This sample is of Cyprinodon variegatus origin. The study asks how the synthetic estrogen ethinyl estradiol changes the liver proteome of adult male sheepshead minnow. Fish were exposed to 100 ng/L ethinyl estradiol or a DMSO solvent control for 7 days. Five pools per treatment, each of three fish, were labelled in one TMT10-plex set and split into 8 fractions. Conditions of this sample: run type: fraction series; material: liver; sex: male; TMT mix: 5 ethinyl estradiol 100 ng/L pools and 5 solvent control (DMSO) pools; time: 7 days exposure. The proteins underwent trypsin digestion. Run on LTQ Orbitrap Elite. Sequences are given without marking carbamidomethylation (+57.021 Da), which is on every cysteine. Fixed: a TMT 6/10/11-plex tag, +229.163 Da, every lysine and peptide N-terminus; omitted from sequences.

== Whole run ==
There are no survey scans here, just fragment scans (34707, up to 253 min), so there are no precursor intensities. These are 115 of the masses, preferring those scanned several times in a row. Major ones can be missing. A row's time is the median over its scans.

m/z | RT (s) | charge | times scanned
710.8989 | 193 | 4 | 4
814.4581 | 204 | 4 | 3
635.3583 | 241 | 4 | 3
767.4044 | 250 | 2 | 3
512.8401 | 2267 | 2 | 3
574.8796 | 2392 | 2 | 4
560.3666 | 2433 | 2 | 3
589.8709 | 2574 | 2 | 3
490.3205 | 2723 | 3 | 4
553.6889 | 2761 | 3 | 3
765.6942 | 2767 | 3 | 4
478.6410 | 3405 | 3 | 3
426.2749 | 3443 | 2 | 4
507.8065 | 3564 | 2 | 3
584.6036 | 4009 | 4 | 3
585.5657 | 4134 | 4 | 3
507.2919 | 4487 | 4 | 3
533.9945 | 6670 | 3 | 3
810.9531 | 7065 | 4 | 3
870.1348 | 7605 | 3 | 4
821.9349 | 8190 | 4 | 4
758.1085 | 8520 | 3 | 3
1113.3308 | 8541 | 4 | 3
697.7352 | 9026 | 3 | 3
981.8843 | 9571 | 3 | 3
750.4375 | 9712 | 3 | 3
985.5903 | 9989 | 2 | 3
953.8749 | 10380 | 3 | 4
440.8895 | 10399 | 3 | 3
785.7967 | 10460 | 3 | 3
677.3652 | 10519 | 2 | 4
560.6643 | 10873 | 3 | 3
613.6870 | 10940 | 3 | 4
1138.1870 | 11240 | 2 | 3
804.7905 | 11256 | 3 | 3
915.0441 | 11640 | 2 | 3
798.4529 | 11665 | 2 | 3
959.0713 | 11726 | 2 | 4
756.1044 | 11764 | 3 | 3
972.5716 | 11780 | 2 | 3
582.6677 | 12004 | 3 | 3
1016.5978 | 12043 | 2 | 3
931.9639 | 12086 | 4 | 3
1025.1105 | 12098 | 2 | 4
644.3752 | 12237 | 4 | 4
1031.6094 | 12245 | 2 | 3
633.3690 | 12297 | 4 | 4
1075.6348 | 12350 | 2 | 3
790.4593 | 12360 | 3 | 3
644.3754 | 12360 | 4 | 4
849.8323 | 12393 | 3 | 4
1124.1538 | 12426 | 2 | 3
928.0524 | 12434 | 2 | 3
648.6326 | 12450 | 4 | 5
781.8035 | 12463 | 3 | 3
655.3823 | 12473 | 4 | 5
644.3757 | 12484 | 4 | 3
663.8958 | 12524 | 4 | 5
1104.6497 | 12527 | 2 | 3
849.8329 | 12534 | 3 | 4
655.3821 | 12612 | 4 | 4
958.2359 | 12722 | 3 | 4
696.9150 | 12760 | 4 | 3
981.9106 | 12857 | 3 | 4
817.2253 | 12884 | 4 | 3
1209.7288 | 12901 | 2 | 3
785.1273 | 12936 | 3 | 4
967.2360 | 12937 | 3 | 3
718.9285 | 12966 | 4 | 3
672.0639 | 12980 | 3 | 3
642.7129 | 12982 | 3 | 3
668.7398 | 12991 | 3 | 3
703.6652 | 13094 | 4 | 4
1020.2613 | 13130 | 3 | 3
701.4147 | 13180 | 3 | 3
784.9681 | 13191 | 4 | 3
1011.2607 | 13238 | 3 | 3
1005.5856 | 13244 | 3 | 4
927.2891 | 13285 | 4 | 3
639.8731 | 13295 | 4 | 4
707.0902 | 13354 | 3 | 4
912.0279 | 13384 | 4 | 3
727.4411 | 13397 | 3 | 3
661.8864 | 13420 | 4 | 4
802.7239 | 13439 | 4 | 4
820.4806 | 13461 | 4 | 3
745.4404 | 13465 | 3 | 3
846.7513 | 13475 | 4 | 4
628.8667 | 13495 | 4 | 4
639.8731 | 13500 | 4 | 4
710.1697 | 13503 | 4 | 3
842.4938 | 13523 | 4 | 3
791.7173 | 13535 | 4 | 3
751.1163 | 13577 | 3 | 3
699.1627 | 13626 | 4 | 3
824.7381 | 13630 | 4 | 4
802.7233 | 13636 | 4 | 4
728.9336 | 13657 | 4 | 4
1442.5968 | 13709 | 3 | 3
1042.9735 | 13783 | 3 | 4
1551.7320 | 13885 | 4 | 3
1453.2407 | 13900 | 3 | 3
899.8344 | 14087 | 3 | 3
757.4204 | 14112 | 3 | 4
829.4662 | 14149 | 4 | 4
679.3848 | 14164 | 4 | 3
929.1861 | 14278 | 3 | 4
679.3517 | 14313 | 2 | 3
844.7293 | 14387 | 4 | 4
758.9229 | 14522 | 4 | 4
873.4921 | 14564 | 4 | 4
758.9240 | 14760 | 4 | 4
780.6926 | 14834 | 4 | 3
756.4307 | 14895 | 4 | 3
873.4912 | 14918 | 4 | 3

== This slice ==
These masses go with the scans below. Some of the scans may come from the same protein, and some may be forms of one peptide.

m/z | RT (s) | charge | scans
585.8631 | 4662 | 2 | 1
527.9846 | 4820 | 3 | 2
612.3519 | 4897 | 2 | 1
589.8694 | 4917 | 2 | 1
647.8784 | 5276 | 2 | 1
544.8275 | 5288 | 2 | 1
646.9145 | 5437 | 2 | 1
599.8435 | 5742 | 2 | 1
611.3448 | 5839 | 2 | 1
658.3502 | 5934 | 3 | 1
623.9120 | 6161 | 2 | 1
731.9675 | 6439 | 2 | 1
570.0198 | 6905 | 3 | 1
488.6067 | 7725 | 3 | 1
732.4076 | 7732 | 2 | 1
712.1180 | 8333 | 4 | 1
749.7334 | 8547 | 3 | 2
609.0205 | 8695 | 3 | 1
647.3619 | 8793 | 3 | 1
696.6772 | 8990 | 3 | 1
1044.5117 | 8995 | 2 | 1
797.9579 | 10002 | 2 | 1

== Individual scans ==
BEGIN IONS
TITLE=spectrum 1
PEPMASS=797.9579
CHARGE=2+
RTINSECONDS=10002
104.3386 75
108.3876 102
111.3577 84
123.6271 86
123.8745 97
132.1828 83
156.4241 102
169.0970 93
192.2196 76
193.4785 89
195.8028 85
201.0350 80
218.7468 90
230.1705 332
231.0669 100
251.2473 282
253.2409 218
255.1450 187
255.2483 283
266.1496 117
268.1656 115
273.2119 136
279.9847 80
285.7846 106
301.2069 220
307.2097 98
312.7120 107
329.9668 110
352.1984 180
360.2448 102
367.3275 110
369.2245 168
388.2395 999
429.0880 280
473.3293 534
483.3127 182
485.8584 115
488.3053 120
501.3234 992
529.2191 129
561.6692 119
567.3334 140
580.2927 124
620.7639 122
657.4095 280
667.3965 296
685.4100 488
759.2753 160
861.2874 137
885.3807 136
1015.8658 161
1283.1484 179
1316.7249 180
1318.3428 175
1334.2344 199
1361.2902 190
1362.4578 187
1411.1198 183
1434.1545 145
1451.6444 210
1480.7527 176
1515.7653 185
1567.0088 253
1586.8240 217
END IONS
Labelled peaks: nothing assigned
ID: none found

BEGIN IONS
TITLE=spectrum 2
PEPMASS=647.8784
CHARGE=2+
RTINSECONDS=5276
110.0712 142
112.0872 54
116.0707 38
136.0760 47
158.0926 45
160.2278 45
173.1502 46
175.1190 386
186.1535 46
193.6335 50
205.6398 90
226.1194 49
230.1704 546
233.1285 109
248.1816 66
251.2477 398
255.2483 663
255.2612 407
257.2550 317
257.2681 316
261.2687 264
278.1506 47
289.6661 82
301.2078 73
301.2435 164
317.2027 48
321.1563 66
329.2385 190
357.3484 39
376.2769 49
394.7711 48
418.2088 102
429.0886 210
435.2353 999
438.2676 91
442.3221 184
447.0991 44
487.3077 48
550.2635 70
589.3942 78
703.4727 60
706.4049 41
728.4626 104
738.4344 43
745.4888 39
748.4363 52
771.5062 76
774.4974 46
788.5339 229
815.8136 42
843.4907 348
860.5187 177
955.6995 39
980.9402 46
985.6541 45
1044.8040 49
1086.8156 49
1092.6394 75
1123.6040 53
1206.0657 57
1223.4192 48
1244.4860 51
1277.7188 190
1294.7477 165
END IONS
Labelled peaks:
* 112.09 = imm R-NH3
* 136.08 = imm Y
* 158.09 = y1-NH3
* 175.12 = y1
* 230.17 = cleaved tag
* 301.24 = a1
* 321.16 = y2-NH3
* 329.24 = b1
* 418.21 = y3-NH3
* 435.24 = y3
* 442.32 = b2
* 550.26 = y4
* 589.39 = b3
* 728.46 = b4-NH3
* 745.49 = b4
* 843.49 = b5-NH3
* 860.52 = b5
* 1294.75 = precursor
ID: VIFRDPYR (99%)

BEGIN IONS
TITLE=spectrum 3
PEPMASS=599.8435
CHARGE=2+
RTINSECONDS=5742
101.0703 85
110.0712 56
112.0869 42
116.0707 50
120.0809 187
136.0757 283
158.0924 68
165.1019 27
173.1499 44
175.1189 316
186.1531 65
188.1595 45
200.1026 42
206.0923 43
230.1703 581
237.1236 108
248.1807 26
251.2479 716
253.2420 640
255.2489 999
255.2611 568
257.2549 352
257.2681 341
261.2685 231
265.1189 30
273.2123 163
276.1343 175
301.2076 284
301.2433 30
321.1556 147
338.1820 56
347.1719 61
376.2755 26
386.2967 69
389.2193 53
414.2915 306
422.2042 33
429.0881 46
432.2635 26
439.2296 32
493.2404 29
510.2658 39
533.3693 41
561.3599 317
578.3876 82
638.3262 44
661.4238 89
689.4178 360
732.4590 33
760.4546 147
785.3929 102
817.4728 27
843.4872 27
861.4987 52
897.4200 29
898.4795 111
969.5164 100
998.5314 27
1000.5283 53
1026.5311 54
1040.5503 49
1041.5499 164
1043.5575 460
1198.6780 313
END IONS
Labelled peaks:
* 101.07 = imm Q
* 112.09 = imm R-NH3
* 120.08 = imm F
* 136.08 = imm Y
* 158.09 = y1-NH3
* 175.12 = y1
* 230.17 = cleaved tag
* 273.21 = a1
* 301.21 = b1
* 321.16 = y2-NH3
* 338.18 = y2
* 347.17 = internal FQA
* 386.30 = a2
* 389.22 = internal IFQ
* 414.29 = b2
* 422.20 = y3-NH3
* 439.23 = y3
* 493.24 = y4-NH3
* 510.27 = y4
* 533.37 = a3
* 561.36 = b3
* 638.33 = y5
* 661.42 = a4
* 689.42 = b4
* 732.46 = a5
* 760.45 = b5
* 785.39 = y6
* 843.49 = b6-H2O
* 861.50 = b6
* 898.48 = y7
* 1198.68 = precursor
ID: AIFQATYR (99%)

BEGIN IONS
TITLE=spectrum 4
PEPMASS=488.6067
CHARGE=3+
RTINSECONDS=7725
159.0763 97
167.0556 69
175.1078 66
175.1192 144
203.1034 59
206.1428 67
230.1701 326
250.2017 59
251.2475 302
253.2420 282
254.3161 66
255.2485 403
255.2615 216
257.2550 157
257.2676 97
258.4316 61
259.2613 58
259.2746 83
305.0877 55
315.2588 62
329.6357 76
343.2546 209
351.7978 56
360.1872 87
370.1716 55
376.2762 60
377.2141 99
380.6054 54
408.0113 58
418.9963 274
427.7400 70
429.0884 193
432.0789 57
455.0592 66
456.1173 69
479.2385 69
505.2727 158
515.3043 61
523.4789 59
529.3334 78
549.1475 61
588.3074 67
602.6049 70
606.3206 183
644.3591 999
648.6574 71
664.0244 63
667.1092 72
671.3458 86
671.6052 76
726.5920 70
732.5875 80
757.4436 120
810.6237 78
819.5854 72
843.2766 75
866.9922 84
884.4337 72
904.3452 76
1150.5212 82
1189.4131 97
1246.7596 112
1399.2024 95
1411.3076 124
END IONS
Labelled peaks:
* 175.12 = y1
* 230.17 = cleaved tag
* 315.26 = a1
* 343.25 = b1
* 360.19 = y3-NH3
* 377.21 = y3
* 505.27 = y5
* 529.33 = b2
* 588.31 = y6-H2O
* 606.32 = y6
* 644.36 = b3
* 757.44 = b4
ID: LWDLTTGATTR (99%)

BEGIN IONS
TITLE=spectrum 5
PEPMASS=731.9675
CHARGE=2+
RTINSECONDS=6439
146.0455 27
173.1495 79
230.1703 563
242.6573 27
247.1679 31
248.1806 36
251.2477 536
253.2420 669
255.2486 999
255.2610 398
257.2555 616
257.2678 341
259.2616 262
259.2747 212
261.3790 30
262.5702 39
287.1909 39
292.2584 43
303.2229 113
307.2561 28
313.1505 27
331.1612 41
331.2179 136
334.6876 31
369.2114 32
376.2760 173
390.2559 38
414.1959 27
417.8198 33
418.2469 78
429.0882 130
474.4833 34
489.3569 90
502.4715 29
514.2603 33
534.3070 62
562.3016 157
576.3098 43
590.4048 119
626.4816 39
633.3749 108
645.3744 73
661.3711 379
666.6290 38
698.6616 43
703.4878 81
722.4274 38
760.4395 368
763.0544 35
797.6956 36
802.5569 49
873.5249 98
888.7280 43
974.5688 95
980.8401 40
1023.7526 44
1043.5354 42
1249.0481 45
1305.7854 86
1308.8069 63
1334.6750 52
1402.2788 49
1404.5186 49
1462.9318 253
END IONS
Labelled peaks:
* 230.17 = cleaved tag
* 303.22 = a1
* 331.16 = internal SGSV
* 331.22 = b1
* 376.28 = y1
* 390.26 = a2
* 418.25 = b2
* 489.36 = y2
* 534.31 = a4
* 562.30 = b4
* 590.40 = y3
* 633.37 = a5
* 661.37 = b5
* 703.49 = y4
* 760.44 = b6
* 802.56 = y5
* 873.52 = b7
* 974.57 = b8
ID: TSGSVVITLK (99%)

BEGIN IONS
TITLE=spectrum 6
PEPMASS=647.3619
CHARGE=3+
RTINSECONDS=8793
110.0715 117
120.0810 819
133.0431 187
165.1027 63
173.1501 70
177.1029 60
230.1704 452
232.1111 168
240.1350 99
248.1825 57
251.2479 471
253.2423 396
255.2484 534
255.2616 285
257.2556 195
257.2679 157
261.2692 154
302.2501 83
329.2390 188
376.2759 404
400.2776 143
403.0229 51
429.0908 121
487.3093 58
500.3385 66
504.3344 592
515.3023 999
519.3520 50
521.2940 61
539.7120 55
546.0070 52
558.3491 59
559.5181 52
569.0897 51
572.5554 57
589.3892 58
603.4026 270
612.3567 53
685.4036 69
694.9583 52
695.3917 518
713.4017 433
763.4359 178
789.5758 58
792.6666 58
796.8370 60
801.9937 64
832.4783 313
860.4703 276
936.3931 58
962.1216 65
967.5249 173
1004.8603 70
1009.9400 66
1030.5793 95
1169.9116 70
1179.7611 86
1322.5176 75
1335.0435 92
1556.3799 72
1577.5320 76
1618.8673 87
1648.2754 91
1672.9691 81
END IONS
Labelled peaks:
* 120.08 = imm F
* 133.04 = imm C(cam)
* 230.17 = cleaved tag
* 329.24 = b1
* 376.28 = y1
* 400.28 = b2
* 487.31 = a3
* 504.33 = y2
* 515.30 = b3
* 603.40 = y3
* 612.36 = b4
* 695.39 = b5-H2O
* 713.40 = b5
* 763.44 = y4
* 832.48 = a6
* 860.47 = b6
* 967.52 = y6
* 1030.58 = b8
ID: VADPTFIGFCVQK (99%)

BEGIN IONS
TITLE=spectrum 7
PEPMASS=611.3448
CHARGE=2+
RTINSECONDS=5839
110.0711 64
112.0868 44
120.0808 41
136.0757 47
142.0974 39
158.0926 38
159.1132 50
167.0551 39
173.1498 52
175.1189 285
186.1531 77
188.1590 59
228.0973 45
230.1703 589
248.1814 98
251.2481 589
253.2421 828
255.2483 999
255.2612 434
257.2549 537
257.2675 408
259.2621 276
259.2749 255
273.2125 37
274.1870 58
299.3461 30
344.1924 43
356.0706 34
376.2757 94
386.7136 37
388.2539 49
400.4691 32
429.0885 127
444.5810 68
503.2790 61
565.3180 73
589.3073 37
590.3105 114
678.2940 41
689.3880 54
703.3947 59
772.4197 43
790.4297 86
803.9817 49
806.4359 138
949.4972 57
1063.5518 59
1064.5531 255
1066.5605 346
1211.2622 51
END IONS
Labelled peaks:
* 112.09 = imm R-NH3
* 158.09 = y1-NH3
* 175.12 = y1
* 230.17 = cleaved tag
* 274.19 = y2
* 344.19 = y3-NH3
* 388.25 = a1
* 503.28 = b2
* 590.31 = b3
* 703.39 = b4
* 772.42 = b5-H2O
* 790.43 = b5
* 806.44 = y8
ID: WSSISASVR (90%)

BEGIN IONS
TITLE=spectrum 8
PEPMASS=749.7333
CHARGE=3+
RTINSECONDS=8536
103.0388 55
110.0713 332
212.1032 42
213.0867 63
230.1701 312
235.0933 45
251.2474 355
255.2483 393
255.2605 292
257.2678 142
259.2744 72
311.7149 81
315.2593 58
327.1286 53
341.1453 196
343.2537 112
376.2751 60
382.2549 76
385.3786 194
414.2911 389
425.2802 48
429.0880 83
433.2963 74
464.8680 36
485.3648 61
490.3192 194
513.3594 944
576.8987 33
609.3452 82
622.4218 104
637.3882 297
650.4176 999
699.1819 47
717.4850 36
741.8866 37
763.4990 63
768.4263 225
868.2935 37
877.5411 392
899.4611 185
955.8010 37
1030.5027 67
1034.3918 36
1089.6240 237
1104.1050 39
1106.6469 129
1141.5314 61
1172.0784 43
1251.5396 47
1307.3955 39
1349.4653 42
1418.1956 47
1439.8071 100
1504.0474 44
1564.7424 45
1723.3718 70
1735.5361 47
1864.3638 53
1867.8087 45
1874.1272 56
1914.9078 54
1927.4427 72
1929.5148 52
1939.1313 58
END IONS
Labelled peaks:
* 110.07 = imm H
* 212.10 = internal NP
* 213.09 = internal PD
* 230.17 = cleaved tag
* 315.26 = a1
* 327.13 = internal NPD
* 341.15 = internal PDQ
* 343.25 = b1
* 376.28 = y1
* 382.25 = b5^2
* 414.29 = b2
* 433.30 = y2
* 485.36 = a3
* 490.32 = y3
* 513.36 = b3
* 609.35 = b9^2
* 622.42 = a4
* 637.39 = y4
* 650.42 = b4
* 763.50 = b5
* 768.43 = y5
* 877.54 = b6
* 899.46 = y6
* 1030.50 = y7
* 1089.62 = b8
* 1141.53 = y8-NH3
ID: IAVHINPDQMMMFGGK (99%)

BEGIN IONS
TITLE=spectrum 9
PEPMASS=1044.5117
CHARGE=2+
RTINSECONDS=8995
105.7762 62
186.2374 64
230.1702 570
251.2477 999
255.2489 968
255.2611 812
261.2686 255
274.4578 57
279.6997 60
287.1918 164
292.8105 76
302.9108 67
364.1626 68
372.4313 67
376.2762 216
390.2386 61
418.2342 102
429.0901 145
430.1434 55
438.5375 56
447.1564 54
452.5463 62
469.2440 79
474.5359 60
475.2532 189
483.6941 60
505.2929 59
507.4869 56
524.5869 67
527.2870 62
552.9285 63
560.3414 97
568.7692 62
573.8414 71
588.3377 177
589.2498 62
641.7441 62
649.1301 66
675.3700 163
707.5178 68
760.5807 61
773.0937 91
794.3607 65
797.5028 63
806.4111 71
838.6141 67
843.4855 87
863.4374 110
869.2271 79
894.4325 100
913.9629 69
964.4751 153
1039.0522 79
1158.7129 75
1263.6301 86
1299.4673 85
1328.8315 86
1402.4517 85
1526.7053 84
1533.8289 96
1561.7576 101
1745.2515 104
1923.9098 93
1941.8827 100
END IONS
Labelled peaks:
* 230.17 = cleaved tag
* 287.19 = b1
* 376.28 = y1
* 390.24 = a2
* 418.23 = b2
* 475.25 = b3
* 560.34 = a4
* 588.34 = b4
* 675.37 = b5
* 806.41 = b6
* 863.44 = b7
* 894.43 = y5
* 964.48 = b8
ID: GMGLSMGTMVCGWDK (98%)

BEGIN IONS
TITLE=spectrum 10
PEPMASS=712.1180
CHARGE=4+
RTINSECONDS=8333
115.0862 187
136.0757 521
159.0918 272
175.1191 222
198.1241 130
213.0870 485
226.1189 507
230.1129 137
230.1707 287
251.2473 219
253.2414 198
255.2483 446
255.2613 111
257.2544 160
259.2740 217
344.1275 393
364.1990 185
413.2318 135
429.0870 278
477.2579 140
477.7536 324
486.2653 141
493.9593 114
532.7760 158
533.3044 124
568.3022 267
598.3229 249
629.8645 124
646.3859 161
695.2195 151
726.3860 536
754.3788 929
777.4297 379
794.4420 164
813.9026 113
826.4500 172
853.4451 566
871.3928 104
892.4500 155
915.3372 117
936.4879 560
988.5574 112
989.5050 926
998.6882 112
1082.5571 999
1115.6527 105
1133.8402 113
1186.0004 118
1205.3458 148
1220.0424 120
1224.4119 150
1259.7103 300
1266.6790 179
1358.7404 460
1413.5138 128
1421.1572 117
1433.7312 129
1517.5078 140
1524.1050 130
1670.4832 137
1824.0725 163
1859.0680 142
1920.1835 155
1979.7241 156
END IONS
Labelled peaks:
* 136.08 = imm Y
* 159.09 = imm W
* 175.12 = y1
* 198.12 = internal PQ-CO
* 213.09 = internal PD
* 226.12 = internal PQ
* 230.11 = internal TQ
* 230.17 = cleaved tag
* 344.13 = internal PDM
* 477.75 = b7^2
* 532.78 = b8-H2O^2
* 533.30 = y5
* 568.30 = b4
* 598.32 = b9^2
* 646.39 = y6
* 726.39 = b12-NH3^2
* 754.38 = b5
* 777.43 = y7
* 853.45 = b6
* 892.45 = y8
* 936.49 = b7-H2O
* 989.51 = y9
* 1082.56 = b8
* 1266.68 = b10
ID: GHSGWVTQIATTPQYPDMILSASR (99%)

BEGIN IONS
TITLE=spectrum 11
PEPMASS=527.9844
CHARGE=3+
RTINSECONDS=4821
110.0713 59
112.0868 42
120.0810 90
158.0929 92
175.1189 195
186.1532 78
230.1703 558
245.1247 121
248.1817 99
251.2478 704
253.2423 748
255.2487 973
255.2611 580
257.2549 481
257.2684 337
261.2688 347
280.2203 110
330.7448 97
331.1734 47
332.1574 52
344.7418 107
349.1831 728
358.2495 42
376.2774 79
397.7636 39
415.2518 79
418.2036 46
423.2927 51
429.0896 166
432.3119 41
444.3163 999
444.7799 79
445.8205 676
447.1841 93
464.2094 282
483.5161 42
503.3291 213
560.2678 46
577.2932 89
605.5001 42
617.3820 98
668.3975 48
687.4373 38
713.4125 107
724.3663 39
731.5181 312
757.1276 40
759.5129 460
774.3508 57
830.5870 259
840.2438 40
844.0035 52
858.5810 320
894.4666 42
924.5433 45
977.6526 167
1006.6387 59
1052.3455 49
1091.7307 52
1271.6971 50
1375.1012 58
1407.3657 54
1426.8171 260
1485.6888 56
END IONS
Labelled peaks:
* 112.09 = imm R-NH3
* 120.08 = imm F
* 158.09 = y1-NH3
* 175.12 = y1
* 230.17 = cleaved tag
* 245.12 = y2-NH3
* 331.17 = y3-H2O
* 332.16 = y3-NH3
* 344.74 = b2^2
* 349.18 = y3
* 447.18 = y4-NH3
* 464.21 = y4
* 503.33 = b5^2
* 560.27 = y5-NH3
* 577.29 = y5
* 617.38 = b7^2
* 724.37 = y6
* 731.52 = a3
* 759.51 = b3
* 830.59 = a4
* 858.58 = b4
* 894.47 = y8
ID: KTAVFIN(deam)SSR (99%)

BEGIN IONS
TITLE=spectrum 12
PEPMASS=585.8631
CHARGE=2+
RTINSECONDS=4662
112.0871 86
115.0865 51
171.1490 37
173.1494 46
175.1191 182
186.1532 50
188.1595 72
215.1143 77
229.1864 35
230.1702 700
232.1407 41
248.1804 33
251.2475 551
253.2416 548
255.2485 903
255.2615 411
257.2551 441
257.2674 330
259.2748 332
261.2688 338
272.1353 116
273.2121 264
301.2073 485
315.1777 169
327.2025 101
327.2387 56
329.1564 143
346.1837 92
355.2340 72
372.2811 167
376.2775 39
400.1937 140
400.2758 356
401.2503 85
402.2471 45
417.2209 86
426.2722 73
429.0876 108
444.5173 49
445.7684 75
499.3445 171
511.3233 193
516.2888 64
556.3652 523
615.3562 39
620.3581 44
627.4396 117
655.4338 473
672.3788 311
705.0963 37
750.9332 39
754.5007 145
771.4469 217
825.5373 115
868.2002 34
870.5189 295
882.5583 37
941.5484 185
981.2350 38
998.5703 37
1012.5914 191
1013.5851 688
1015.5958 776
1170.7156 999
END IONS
Labelled peaks:
* 112.09 = imm R-NH3
* 175.12 = y1
* 215.11 = y2-NH3
* 230.17 = cleaved tag
* 232.14 = y2
* 272.14 = y3-NH3
* 273.21 = a1
* 301.21 = b1
* 327.20 = internal GVVA
* 329.16 = y4-NH3
* 346.18 = y4
* 355.23 = internal VVGV
* 372.28 = a2
* 400.19 = y5-NH3
* 400.28 = b2
* 417.22 = y5
* 499.34 = b3
* 516.29 = y6
* 556.37 = b4
* 615.36 = y7
* 627.44 = a5
* 655.43 = b5
* 672.38 = y8
* 754.50 = b6
* 771.45 = y9
* 825.54 = b7
* 870.52 = y10
* 882.56 = b8
* 1170.72 = precursor
ID: AVVGVVAGGGR (99%)

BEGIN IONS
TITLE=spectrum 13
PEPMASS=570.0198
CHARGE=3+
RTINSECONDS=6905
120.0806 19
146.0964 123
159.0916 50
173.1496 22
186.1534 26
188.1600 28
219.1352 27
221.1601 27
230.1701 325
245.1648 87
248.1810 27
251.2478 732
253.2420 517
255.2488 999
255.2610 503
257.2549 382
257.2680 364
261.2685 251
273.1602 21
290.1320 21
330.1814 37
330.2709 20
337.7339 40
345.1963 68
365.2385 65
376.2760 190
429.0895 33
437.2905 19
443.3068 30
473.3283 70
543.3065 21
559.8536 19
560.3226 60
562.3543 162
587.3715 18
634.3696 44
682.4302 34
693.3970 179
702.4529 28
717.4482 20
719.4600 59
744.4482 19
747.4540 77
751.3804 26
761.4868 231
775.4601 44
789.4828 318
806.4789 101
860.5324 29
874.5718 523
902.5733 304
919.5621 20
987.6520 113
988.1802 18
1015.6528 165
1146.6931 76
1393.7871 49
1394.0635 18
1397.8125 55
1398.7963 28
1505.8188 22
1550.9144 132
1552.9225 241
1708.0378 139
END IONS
Labelled peaks:
* 159.09 = imm W
* 230.17 = cleaved tag
* 345.20 = b1
* 376.28 = y1
* 562.35 = y2
* 682.43 = y7^2
* 693.40 = y3
* 702.45 = b2
* 761.49 = a3
* 789.48 = b3
* 806.48 = y4
* 874.57 = a4
* 902.57 = b4
* 919.56 = y5
* 987.65 = a5
* 1015.65 = b5
* 1146.69 = b6
* 1708.04 = precursor
ID: DKSIIMWK (99%)

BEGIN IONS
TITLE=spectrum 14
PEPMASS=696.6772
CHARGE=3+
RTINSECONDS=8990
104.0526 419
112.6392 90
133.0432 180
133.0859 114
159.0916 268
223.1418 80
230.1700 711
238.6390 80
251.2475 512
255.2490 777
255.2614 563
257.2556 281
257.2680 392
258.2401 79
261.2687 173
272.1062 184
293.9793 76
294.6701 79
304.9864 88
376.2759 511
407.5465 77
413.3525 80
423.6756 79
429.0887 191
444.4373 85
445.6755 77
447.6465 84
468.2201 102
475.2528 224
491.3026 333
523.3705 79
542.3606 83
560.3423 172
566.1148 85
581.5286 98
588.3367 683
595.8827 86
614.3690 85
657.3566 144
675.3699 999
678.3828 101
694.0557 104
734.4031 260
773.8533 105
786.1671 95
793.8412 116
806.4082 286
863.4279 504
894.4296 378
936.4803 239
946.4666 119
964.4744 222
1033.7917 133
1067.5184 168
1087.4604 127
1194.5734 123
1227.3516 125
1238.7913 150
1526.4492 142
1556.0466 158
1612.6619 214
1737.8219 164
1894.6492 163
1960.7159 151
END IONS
The same neutral mass as scan 9, in a different charge state and at about the same time. Recurring here: that scan's b3, b4, b5, b6, b7, b8, y1 and y5.
Labelled peaks:
* 104.05 = imm M
* 133.04 = imm C(cam)
* 159.09 = imm W
* 230.17 = cleaved tag
* 376.28 = y1
* 475.25 = b3
* 491.30 = y2
* 560.34 = a4
* 588.34 = b4
* 657.36 = b5-H2O
* 675.37 = b5
* 734.40 = y4
* 806.41 = b6
* 863.43 = b7
* 894.43 = y5
* 936.48 = a8
* 946.47 = b8-H2O
* 964.47 = b8
* 1194.57 = b10
ID: GMGLSMGTMVCGWDK (99%)

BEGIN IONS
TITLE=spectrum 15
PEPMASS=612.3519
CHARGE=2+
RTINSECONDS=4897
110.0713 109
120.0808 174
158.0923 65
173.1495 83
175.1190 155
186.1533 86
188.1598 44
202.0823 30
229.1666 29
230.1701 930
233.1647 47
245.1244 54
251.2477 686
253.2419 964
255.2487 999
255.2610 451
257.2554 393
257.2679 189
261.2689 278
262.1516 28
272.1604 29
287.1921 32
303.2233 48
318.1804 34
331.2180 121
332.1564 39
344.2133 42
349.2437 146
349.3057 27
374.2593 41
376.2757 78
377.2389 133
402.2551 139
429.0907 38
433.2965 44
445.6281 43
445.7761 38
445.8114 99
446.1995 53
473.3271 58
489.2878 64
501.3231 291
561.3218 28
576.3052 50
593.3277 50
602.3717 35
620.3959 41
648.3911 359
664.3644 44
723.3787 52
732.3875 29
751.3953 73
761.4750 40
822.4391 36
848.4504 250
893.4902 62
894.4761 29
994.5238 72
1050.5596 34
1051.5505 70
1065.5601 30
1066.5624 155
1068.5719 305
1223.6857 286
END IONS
Labelled peaks:
* 120.08 = imm F
* 158.09 = y1-NH3
* 175.12 = y1
* 230.17 = cleaved tag
* 245.12 = y2-NH3
* 262.15 = y2
* 303.22 = a1
* 331.22 = b1
* 332.16 = y3-NH3
* 374.26 = a2
* 402.26 = b2
* 446.20 = y4-NH3
* 473.33 = a3
* 501.32 = b3
* 576.31 = y5
* 620.40 = a4
* 648.39 = b4
* 723.38 = y6
* 761.48 = b5
* 822.44 = y7
* 893.49 = y8
ID: TAVFINSSR (99%)

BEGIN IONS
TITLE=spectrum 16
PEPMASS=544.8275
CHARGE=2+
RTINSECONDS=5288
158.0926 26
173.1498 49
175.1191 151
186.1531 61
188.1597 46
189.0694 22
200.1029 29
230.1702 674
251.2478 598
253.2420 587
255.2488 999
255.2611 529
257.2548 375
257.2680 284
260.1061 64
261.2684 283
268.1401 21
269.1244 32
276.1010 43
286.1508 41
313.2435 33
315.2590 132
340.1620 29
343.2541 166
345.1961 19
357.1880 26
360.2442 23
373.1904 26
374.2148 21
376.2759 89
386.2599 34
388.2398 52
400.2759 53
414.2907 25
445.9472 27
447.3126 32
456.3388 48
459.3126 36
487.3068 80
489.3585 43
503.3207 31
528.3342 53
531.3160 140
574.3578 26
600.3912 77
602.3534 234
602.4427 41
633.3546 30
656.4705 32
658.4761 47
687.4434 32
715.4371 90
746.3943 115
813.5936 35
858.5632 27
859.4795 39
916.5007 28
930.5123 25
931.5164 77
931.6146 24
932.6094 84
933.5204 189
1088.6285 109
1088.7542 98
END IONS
Labelled peaks:
* 158.09 = y1-NH3
* 175.12 = y1
* 230.17 = cleaved tag
* 286.15 = y2-NH3
* 315.26 = a1
* 343.25 = b1
* 345.20 = y6^2
* 357.19 = y3-NH3
* 374.21 = y3
* 400.28 = b2
* 503.32 = a3
* 531.32 = b3
* 574.36 = a4
* 602.35 = b4
* 687.44 = a5
* 715.44 = b5
* 746.39 = y7
ID: IGMAIAQR (99%)

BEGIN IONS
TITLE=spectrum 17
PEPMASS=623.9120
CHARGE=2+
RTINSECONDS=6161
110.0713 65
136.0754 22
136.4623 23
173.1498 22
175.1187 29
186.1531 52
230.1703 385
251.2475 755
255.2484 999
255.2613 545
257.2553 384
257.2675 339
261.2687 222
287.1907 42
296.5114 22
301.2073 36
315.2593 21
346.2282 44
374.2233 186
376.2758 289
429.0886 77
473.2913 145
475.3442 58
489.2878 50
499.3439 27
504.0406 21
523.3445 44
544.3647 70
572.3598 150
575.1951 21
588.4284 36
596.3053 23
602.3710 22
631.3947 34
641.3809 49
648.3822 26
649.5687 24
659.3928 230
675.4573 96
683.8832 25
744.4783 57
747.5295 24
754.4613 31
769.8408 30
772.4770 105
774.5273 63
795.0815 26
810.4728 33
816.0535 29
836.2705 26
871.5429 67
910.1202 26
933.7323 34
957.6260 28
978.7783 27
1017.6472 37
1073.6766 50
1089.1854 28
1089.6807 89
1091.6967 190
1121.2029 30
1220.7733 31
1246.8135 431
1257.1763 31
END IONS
Labelled peaks:
* 230.17 = cleaved tag
* 287.19 = b1
* 346.23 = a2
* 374.22 = b2
* 376.28 = y1
* 473.29 = b3
* 475.34 = y2
* 544.36 = a4
* 572.36 = b4
* 588.43 = y3
* 631.39 = a5
* 641.38 = b5-H2O
* 659.39 = b5
* 675.46 = y4
* 744.48 = a6
* 754.46 = b6-H2O
* 772.48 = b6
* 774.53 = y5
* 871.54 = b7
* 1246.81 = precursor
ID: GSVVSLVK (99%)

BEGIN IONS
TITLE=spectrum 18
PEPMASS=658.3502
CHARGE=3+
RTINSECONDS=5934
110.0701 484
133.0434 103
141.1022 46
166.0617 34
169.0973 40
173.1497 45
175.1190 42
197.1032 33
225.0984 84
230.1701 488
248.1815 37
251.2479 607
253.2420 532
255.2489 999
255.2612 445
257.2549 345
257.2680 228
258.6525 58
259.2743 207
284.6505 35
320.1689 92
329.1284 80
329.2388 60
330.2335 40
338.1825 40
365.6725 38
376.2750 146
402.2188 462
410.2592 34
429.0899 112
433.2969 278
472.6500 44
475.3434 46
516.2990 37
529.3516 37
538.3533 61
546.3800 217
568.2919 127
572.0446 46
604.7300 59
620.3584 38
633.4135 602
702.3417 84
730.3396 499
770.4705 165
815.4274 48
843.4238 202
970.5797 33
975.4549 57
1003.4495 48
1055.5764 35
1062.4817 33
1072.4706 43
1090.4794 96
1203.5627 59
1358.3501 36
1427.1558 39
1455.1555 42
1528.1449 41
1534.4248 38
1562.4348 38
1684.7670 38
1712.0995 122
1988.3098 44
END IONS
Labelled peaks:
* 110.07 = imm H
* 133.04 = imm C(cam)
* 230.17 = cleaved tag
* 320.17 = internal SLH-H2O
* 329.13 = internal PCA
* 338.18 = internal SLH
* 376.28 = y1
* 402.22 = b2
* 433.30 = y2
* 529.35 = y3-NH3
* 546.38 = y3
* 633.41 = y4
* 702.34 = a5
* 730.34 = b5
* 770.47 = y5
* 815.43 = a6
* 843.42 = b6
* 970.58 = y7
* 975.45 = a7
* 1003.45 = b7
* 1062.48 = a8
* 1072.47 = b8-H2O
* 1090.48 = b8
* 1203.56 = b9
ID: GDPCALCSLHSIGK (99%)

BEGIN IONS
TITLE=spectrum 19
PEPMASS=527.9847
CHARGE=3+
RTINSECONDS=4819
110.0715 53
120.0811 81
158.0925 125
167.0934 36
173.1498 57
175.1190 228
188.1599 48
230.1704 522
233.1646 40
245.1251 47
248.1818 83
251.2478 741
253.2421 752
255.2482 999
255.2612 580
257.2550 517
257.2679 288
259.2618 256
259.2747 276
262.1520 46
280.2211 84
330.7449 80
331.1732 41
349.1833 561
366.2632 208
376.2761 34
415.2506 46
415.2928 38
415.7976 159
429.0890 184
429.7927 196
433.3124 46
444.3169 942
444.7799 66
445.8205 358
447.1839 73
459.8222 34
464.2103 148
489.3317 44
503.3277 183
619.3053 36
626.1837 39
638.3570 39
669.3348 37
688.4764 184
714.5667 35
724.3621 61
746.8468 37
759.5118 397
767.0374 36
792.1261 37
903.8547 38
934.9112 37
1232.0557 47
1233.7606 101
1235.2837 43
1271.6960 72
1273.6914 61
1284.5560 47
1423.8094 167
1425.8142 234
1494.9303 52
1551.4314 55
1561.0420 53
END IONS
Same precursor as scan 11 and at about the same time. Shared peaks include scan 11's b3, b5^2, y1, y3, y4 and y6.
Labelled peaks:
* 120.08 = imm F
* 158.09 = y1-NH3
* 175.12 = y1
* 230.17 = cleaved tag
* 245.13 = y2-NH3
* 262.15 = y2
* 331.17 = y3-H2O
* 349.18 = y3
* 429.79 = b4^2
* 447.18 = y4-NH3
* 464.21 = y4
* 503.33 = b5^2
* 688.48 = b2
* 724.36 = y6
* 759.51 = b3
* 1233.76 = b7
ID: KTAVFIN(deam)SSR (99%)

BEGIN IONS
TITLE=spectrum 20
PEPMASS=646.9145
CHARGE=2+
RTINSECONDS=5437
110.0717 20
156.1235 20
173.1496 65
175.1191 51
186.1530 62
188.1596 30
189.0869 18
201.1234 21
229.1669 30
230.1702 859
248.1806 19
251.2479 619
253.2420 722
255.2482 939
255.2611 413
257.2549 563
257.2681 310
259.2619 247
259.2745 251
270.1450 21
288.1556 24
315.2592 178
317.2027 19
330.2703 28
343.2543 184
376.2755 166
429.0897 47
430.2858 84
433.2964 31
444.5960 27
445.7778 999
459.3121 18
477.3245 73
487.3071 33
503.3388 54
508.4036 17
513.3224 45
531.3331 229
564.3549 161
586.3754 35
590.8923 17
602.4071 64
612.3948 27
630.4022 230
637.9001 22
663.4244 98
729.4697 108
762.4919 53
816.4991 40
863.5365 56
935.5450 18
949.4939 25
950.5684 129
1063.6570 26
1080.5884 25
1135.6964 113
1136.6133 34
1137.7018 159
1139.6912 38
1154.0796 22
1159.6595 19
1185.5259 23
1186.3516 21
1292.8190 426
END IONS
Labelled peaks:
* 230.17 = cleaved tag
* 270.15 = internal STV-H2O
* 288.16 = internal STV
* 315.26 = a1
* 343.25 = b1
* 376.28 = y1
* 430.29 = b2
* 459.31 = y2-H2O
* 477.32 = y2
* 503.34 = a3
* 513.32 = b3-H2O
* 531.33 = b3
* 564.35 = y3
* 602.41 = a4
* 612.39 = b4-H2O
* 630.40 = b4
* 663.42 = y4
* 729.47 = b5
* 762.49 = y5
* 816.50 = b6
* 863.54 = y6
* 950.57 = y7
* 1292.82 = precursor
ID: ISTVVSTK (99%)

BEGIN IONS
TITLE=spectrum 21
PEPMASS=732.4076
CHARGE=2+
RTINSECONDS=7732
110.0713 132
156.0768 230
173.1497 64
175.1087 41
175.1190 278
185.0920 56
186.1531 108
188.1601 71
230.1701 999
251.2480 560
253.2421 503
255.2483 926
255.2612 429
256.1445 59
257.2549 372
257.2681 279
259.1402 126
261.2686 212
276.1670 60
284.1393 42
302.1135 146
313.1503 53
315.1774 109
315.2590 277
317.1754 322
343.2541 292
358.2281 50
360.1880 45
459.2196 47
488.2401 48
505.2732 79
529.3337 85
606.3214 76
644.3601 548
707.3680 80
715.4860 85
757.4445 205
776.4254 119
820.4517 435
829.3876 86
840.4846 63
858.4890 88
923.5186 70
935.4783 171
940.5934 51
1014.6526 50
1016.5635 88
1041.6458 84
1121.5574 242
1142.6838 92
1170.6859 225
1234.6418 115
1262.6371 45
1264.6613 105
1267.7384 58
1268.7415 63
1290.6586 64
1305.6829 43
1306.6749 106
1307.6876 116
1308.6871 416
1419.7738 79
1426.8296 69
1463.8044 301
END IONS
The same neutral mass as scan 4, at another charge and at about the same time. Shared peaks include scan 4's b1, b2, b3, b4, y1, y5 and y6.
Labelled peaks:
* 175.12 = y1
* 230.17 = cleaved tag
* 259.14 = y2-NH3
* 276.17 = y2
* 315.26 = a1
* 343.25 = b1
* 360.19 = y3-NH3
* 505.27 = y5
* 529.33 = b2
* 606.32 = y6
* 644.36 = b3
* 707.37 = y7
* 757.44 = b4
* 820.45 = y8
* 840.48 = b5-H2O
* 858.49 = b5
* 935.48 = y9
* 1016.56 = b7
* 1121.56 = y10
* 1463.80 = precursor
ID: LWDLTTGATTR (99%)
Probable second peptide in the scan: QKPQTEPWNWPWH/3 at m/z 731.39, with y1 156.08, b2 715.49, b4 940.59, b5 1041.65, b6 1170.69, b7 1267.74

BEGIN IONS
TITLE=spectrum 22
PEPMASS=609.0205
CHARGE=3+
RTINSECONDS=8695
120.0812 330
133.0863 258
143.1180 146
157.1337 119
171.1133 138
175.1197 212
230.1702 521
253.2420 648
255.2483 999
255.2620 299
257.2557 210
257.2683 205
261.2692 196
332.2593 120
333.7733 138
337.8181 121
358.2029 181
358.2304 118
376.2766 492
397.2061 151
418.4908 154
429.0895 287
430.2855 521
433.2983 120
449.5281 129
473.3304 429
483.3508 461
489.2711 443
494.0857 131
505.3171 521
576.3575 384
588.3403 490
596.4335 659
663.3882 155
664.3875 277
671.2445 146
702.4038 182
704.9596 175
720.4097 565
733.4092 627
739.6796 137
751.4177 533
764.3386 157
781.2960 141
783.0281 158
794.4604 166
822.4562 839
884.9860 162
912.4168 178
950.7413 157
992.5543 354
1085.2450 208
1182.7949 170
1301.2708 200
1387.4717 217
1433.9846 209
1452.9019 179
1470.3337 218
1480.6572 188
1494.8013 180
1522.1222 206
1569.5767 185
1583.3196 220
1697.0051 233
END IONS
Labelled peaks:
* 120.08 = imm F
* 230.17 = cleaved tag
* 376.28 = y1
* 430.29 = b2
* 505.32 = y2
* 576.36 = y3
* 663.39 = y4
* 664.39 = b4
* 702.40 = y5-H2O
* 720.41 = y5
* 733.41 = b5-H2O
* 751.42 = b5
* 794.46 = a6
* 822.46 = b6
* 992.55 = b8
ID: SLFSSALGLGSAEK (99%)

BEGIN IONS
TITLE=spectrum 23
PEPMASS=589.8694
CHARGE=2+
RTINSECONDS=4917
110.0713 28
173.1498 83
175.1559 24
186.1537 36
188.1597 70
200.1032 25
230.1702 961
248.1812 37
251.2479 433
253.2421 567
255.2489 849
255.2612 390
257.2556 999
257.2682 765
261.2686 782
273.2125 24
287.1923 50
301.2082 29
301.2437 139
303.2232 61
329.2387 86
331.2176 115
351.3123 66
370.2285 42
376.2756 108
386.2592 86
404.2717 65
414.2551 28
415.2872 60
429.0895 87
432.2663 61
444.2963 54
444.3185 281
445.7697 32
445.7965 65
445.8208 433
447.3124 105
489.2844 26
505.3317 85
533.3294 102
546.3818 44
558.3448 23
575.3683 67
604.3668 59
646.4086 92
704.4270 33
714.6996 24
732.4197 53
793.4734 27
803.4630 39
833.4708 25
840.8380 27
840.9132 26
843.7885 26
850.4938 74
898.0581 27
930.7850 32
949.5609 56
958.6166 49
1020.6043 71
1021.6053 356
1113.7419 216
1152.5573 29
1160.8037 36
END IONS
Labelled peaks:
* 230.17 = cleaved tag
* 301.24 = a1
* 329.24 = b1
* 376.28 = y1
* 386.26 = b2
* 447.31 = y2
* 505.33 = a3
* 533.33 = b3
* 558.34 = y3-NH3
* 575.37 = y3
* 604.37 = b4
* 646.41 = y4
* 704.43 = a5
* 732.42 = b5
* 793.47 = y5
* 803.46 = b6
* 833.47 = y6-NH3
* 850.49 = y6
ID: VGFAQAK (90%)

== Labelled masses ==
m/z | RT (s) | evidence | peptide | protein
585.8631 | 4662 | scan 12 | AVVGVVAGGGR | Large ribosomal subunit protein uL2 (A0A3Q2GL56)
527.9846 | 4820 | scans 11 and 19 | KTAVFIN(deam)SSR | Glyoxylate reductase/hydroxypyruvate reductase (A0A3Q2E2E1)
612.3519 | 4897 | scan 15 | TAVFINSSR | Glyoxylate reductase/hydroxypyruvate reductase (A0A3Q2E2E1)
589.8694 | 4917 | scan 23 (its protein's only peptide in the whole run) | VGFAQAK | Nothepsin (A0A3Q2DE82) (rests on one peptide)
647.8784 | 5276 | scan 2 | VIFRDPYR | Large ribosomal subunit protein uL2 (A0A3Q2GL56)
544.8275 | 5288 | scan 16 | IGMAIAQR | Glyoxylate reductase/hydroxypyruvate reductase (A0A3Q2E2E1)
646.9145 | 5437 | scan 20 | ISTVVSTK | Signal recognition particle 14 kDa protein (A0A3Q2E4M4)
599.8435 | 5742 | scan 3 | AIFQATYR | Proteasome subunit beta type-5 (A0A3Q2DTE9)
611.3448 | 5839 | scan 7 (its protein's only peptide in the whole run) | WSSISASVR | Metadherin a (A0A3Q2DKG9) (rests on one peptide)
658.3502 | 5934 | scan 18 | GDPCALCSLHSIGK | Macrophage migration inhibitory factor (A0A3Q2EGT6)
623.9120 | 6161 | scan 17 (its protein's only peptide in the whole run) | GSVVSLVK | FAD synthase (A0A3Q2DK69) (rests on one peptide)
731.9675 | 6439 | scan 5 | TSGSVVITLK | Signal recognition particle 14 kDa protein (A0A3Q2E4M4)
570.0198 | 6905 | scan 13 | DKSIIMWK | Small ribosomal subunit protein RACK1 (A0A3Q2DCN2)
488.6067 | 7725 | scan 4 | LWDLTTGATTR | Small ribosomal subunit protein RACK1 (A0A3Q2DCN2)
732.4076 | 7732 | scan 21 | LWDLTTGATTR | Small ribosomal subunit protein RACK1 (A0A3Q2DCN2)
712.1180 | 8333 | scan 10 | GHSGWVTQIATTPQYPDMILSASR | Small ribosomal subunit protein RACK1 (A0A3Q2DCN2)
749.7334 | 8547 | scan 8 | IAVHINPDQMMMFGGK | Macrophage migration inhibitory factor (A0A3Q2EGT6)
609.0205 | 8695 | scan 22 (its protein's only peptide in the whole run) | SLFSSALGLGSAEK | NAD-dependent protein deacetylase (A0A3Q2CTF2) (rests on one peptide)
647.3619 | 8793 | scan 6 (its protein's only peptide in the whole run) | VADPTFIGFCVQK | UDP-N-acetylglucosamine pyrophosphorylase 1 (A0A3Q2FRL6) (rests on one peptide)
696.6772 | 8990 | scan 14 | GMGLSMGTMVCGWDK | Proteasome subunit beta type-5 (A0A3Q2DTE9)
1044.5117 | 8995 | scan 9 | GMGLSMGTMVCGWDK | Proteasome subunit beta type-5 (A0A3Q2DTE9)
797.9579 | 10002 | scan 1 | unassigned | -

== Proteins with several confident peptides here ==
- Scans 2 and 12: 2 peptides of Large ribosomal subunit protein uL2 (A0A3Q2GL56). These scans cover residues 61-68 and 164-174 of its 257 residues.
- Scans 3, 9 and 14: 2 peptides of Proteasome subunit beta type-5 (A0A3Q2DTE9). These scans cover residues 108-122 and 175-182 of its 219 residues.
- Scans 4, 10, 13 and 21: 3 peptides of Small ribosomal subunit protein RACK1 (A0A3Q2DCN2). These scans cover residues 13-44 and 89-99 of its 317 residues.
- Scans 5 and 20: 2 peptides of Signal recognition particle 14 kDa protein (A0A3Q2E4M4). These scans cover residues 22-31 and 67-74 of its 110 residues.
- Scans 8 and 18: 2 peptides of Macrophage migration inhibitory factor (A0A3Q2EGT6). These scans cover residues 38-67 of its 115 residues.
- Scans 11, 15, 16 and 19: 3 peptides of Glyoxylate reductase/hydroxypyruvate reductase (A0A3Q2E2E1). These scans cover residues 166-173 and 237-246 of its 329 residues.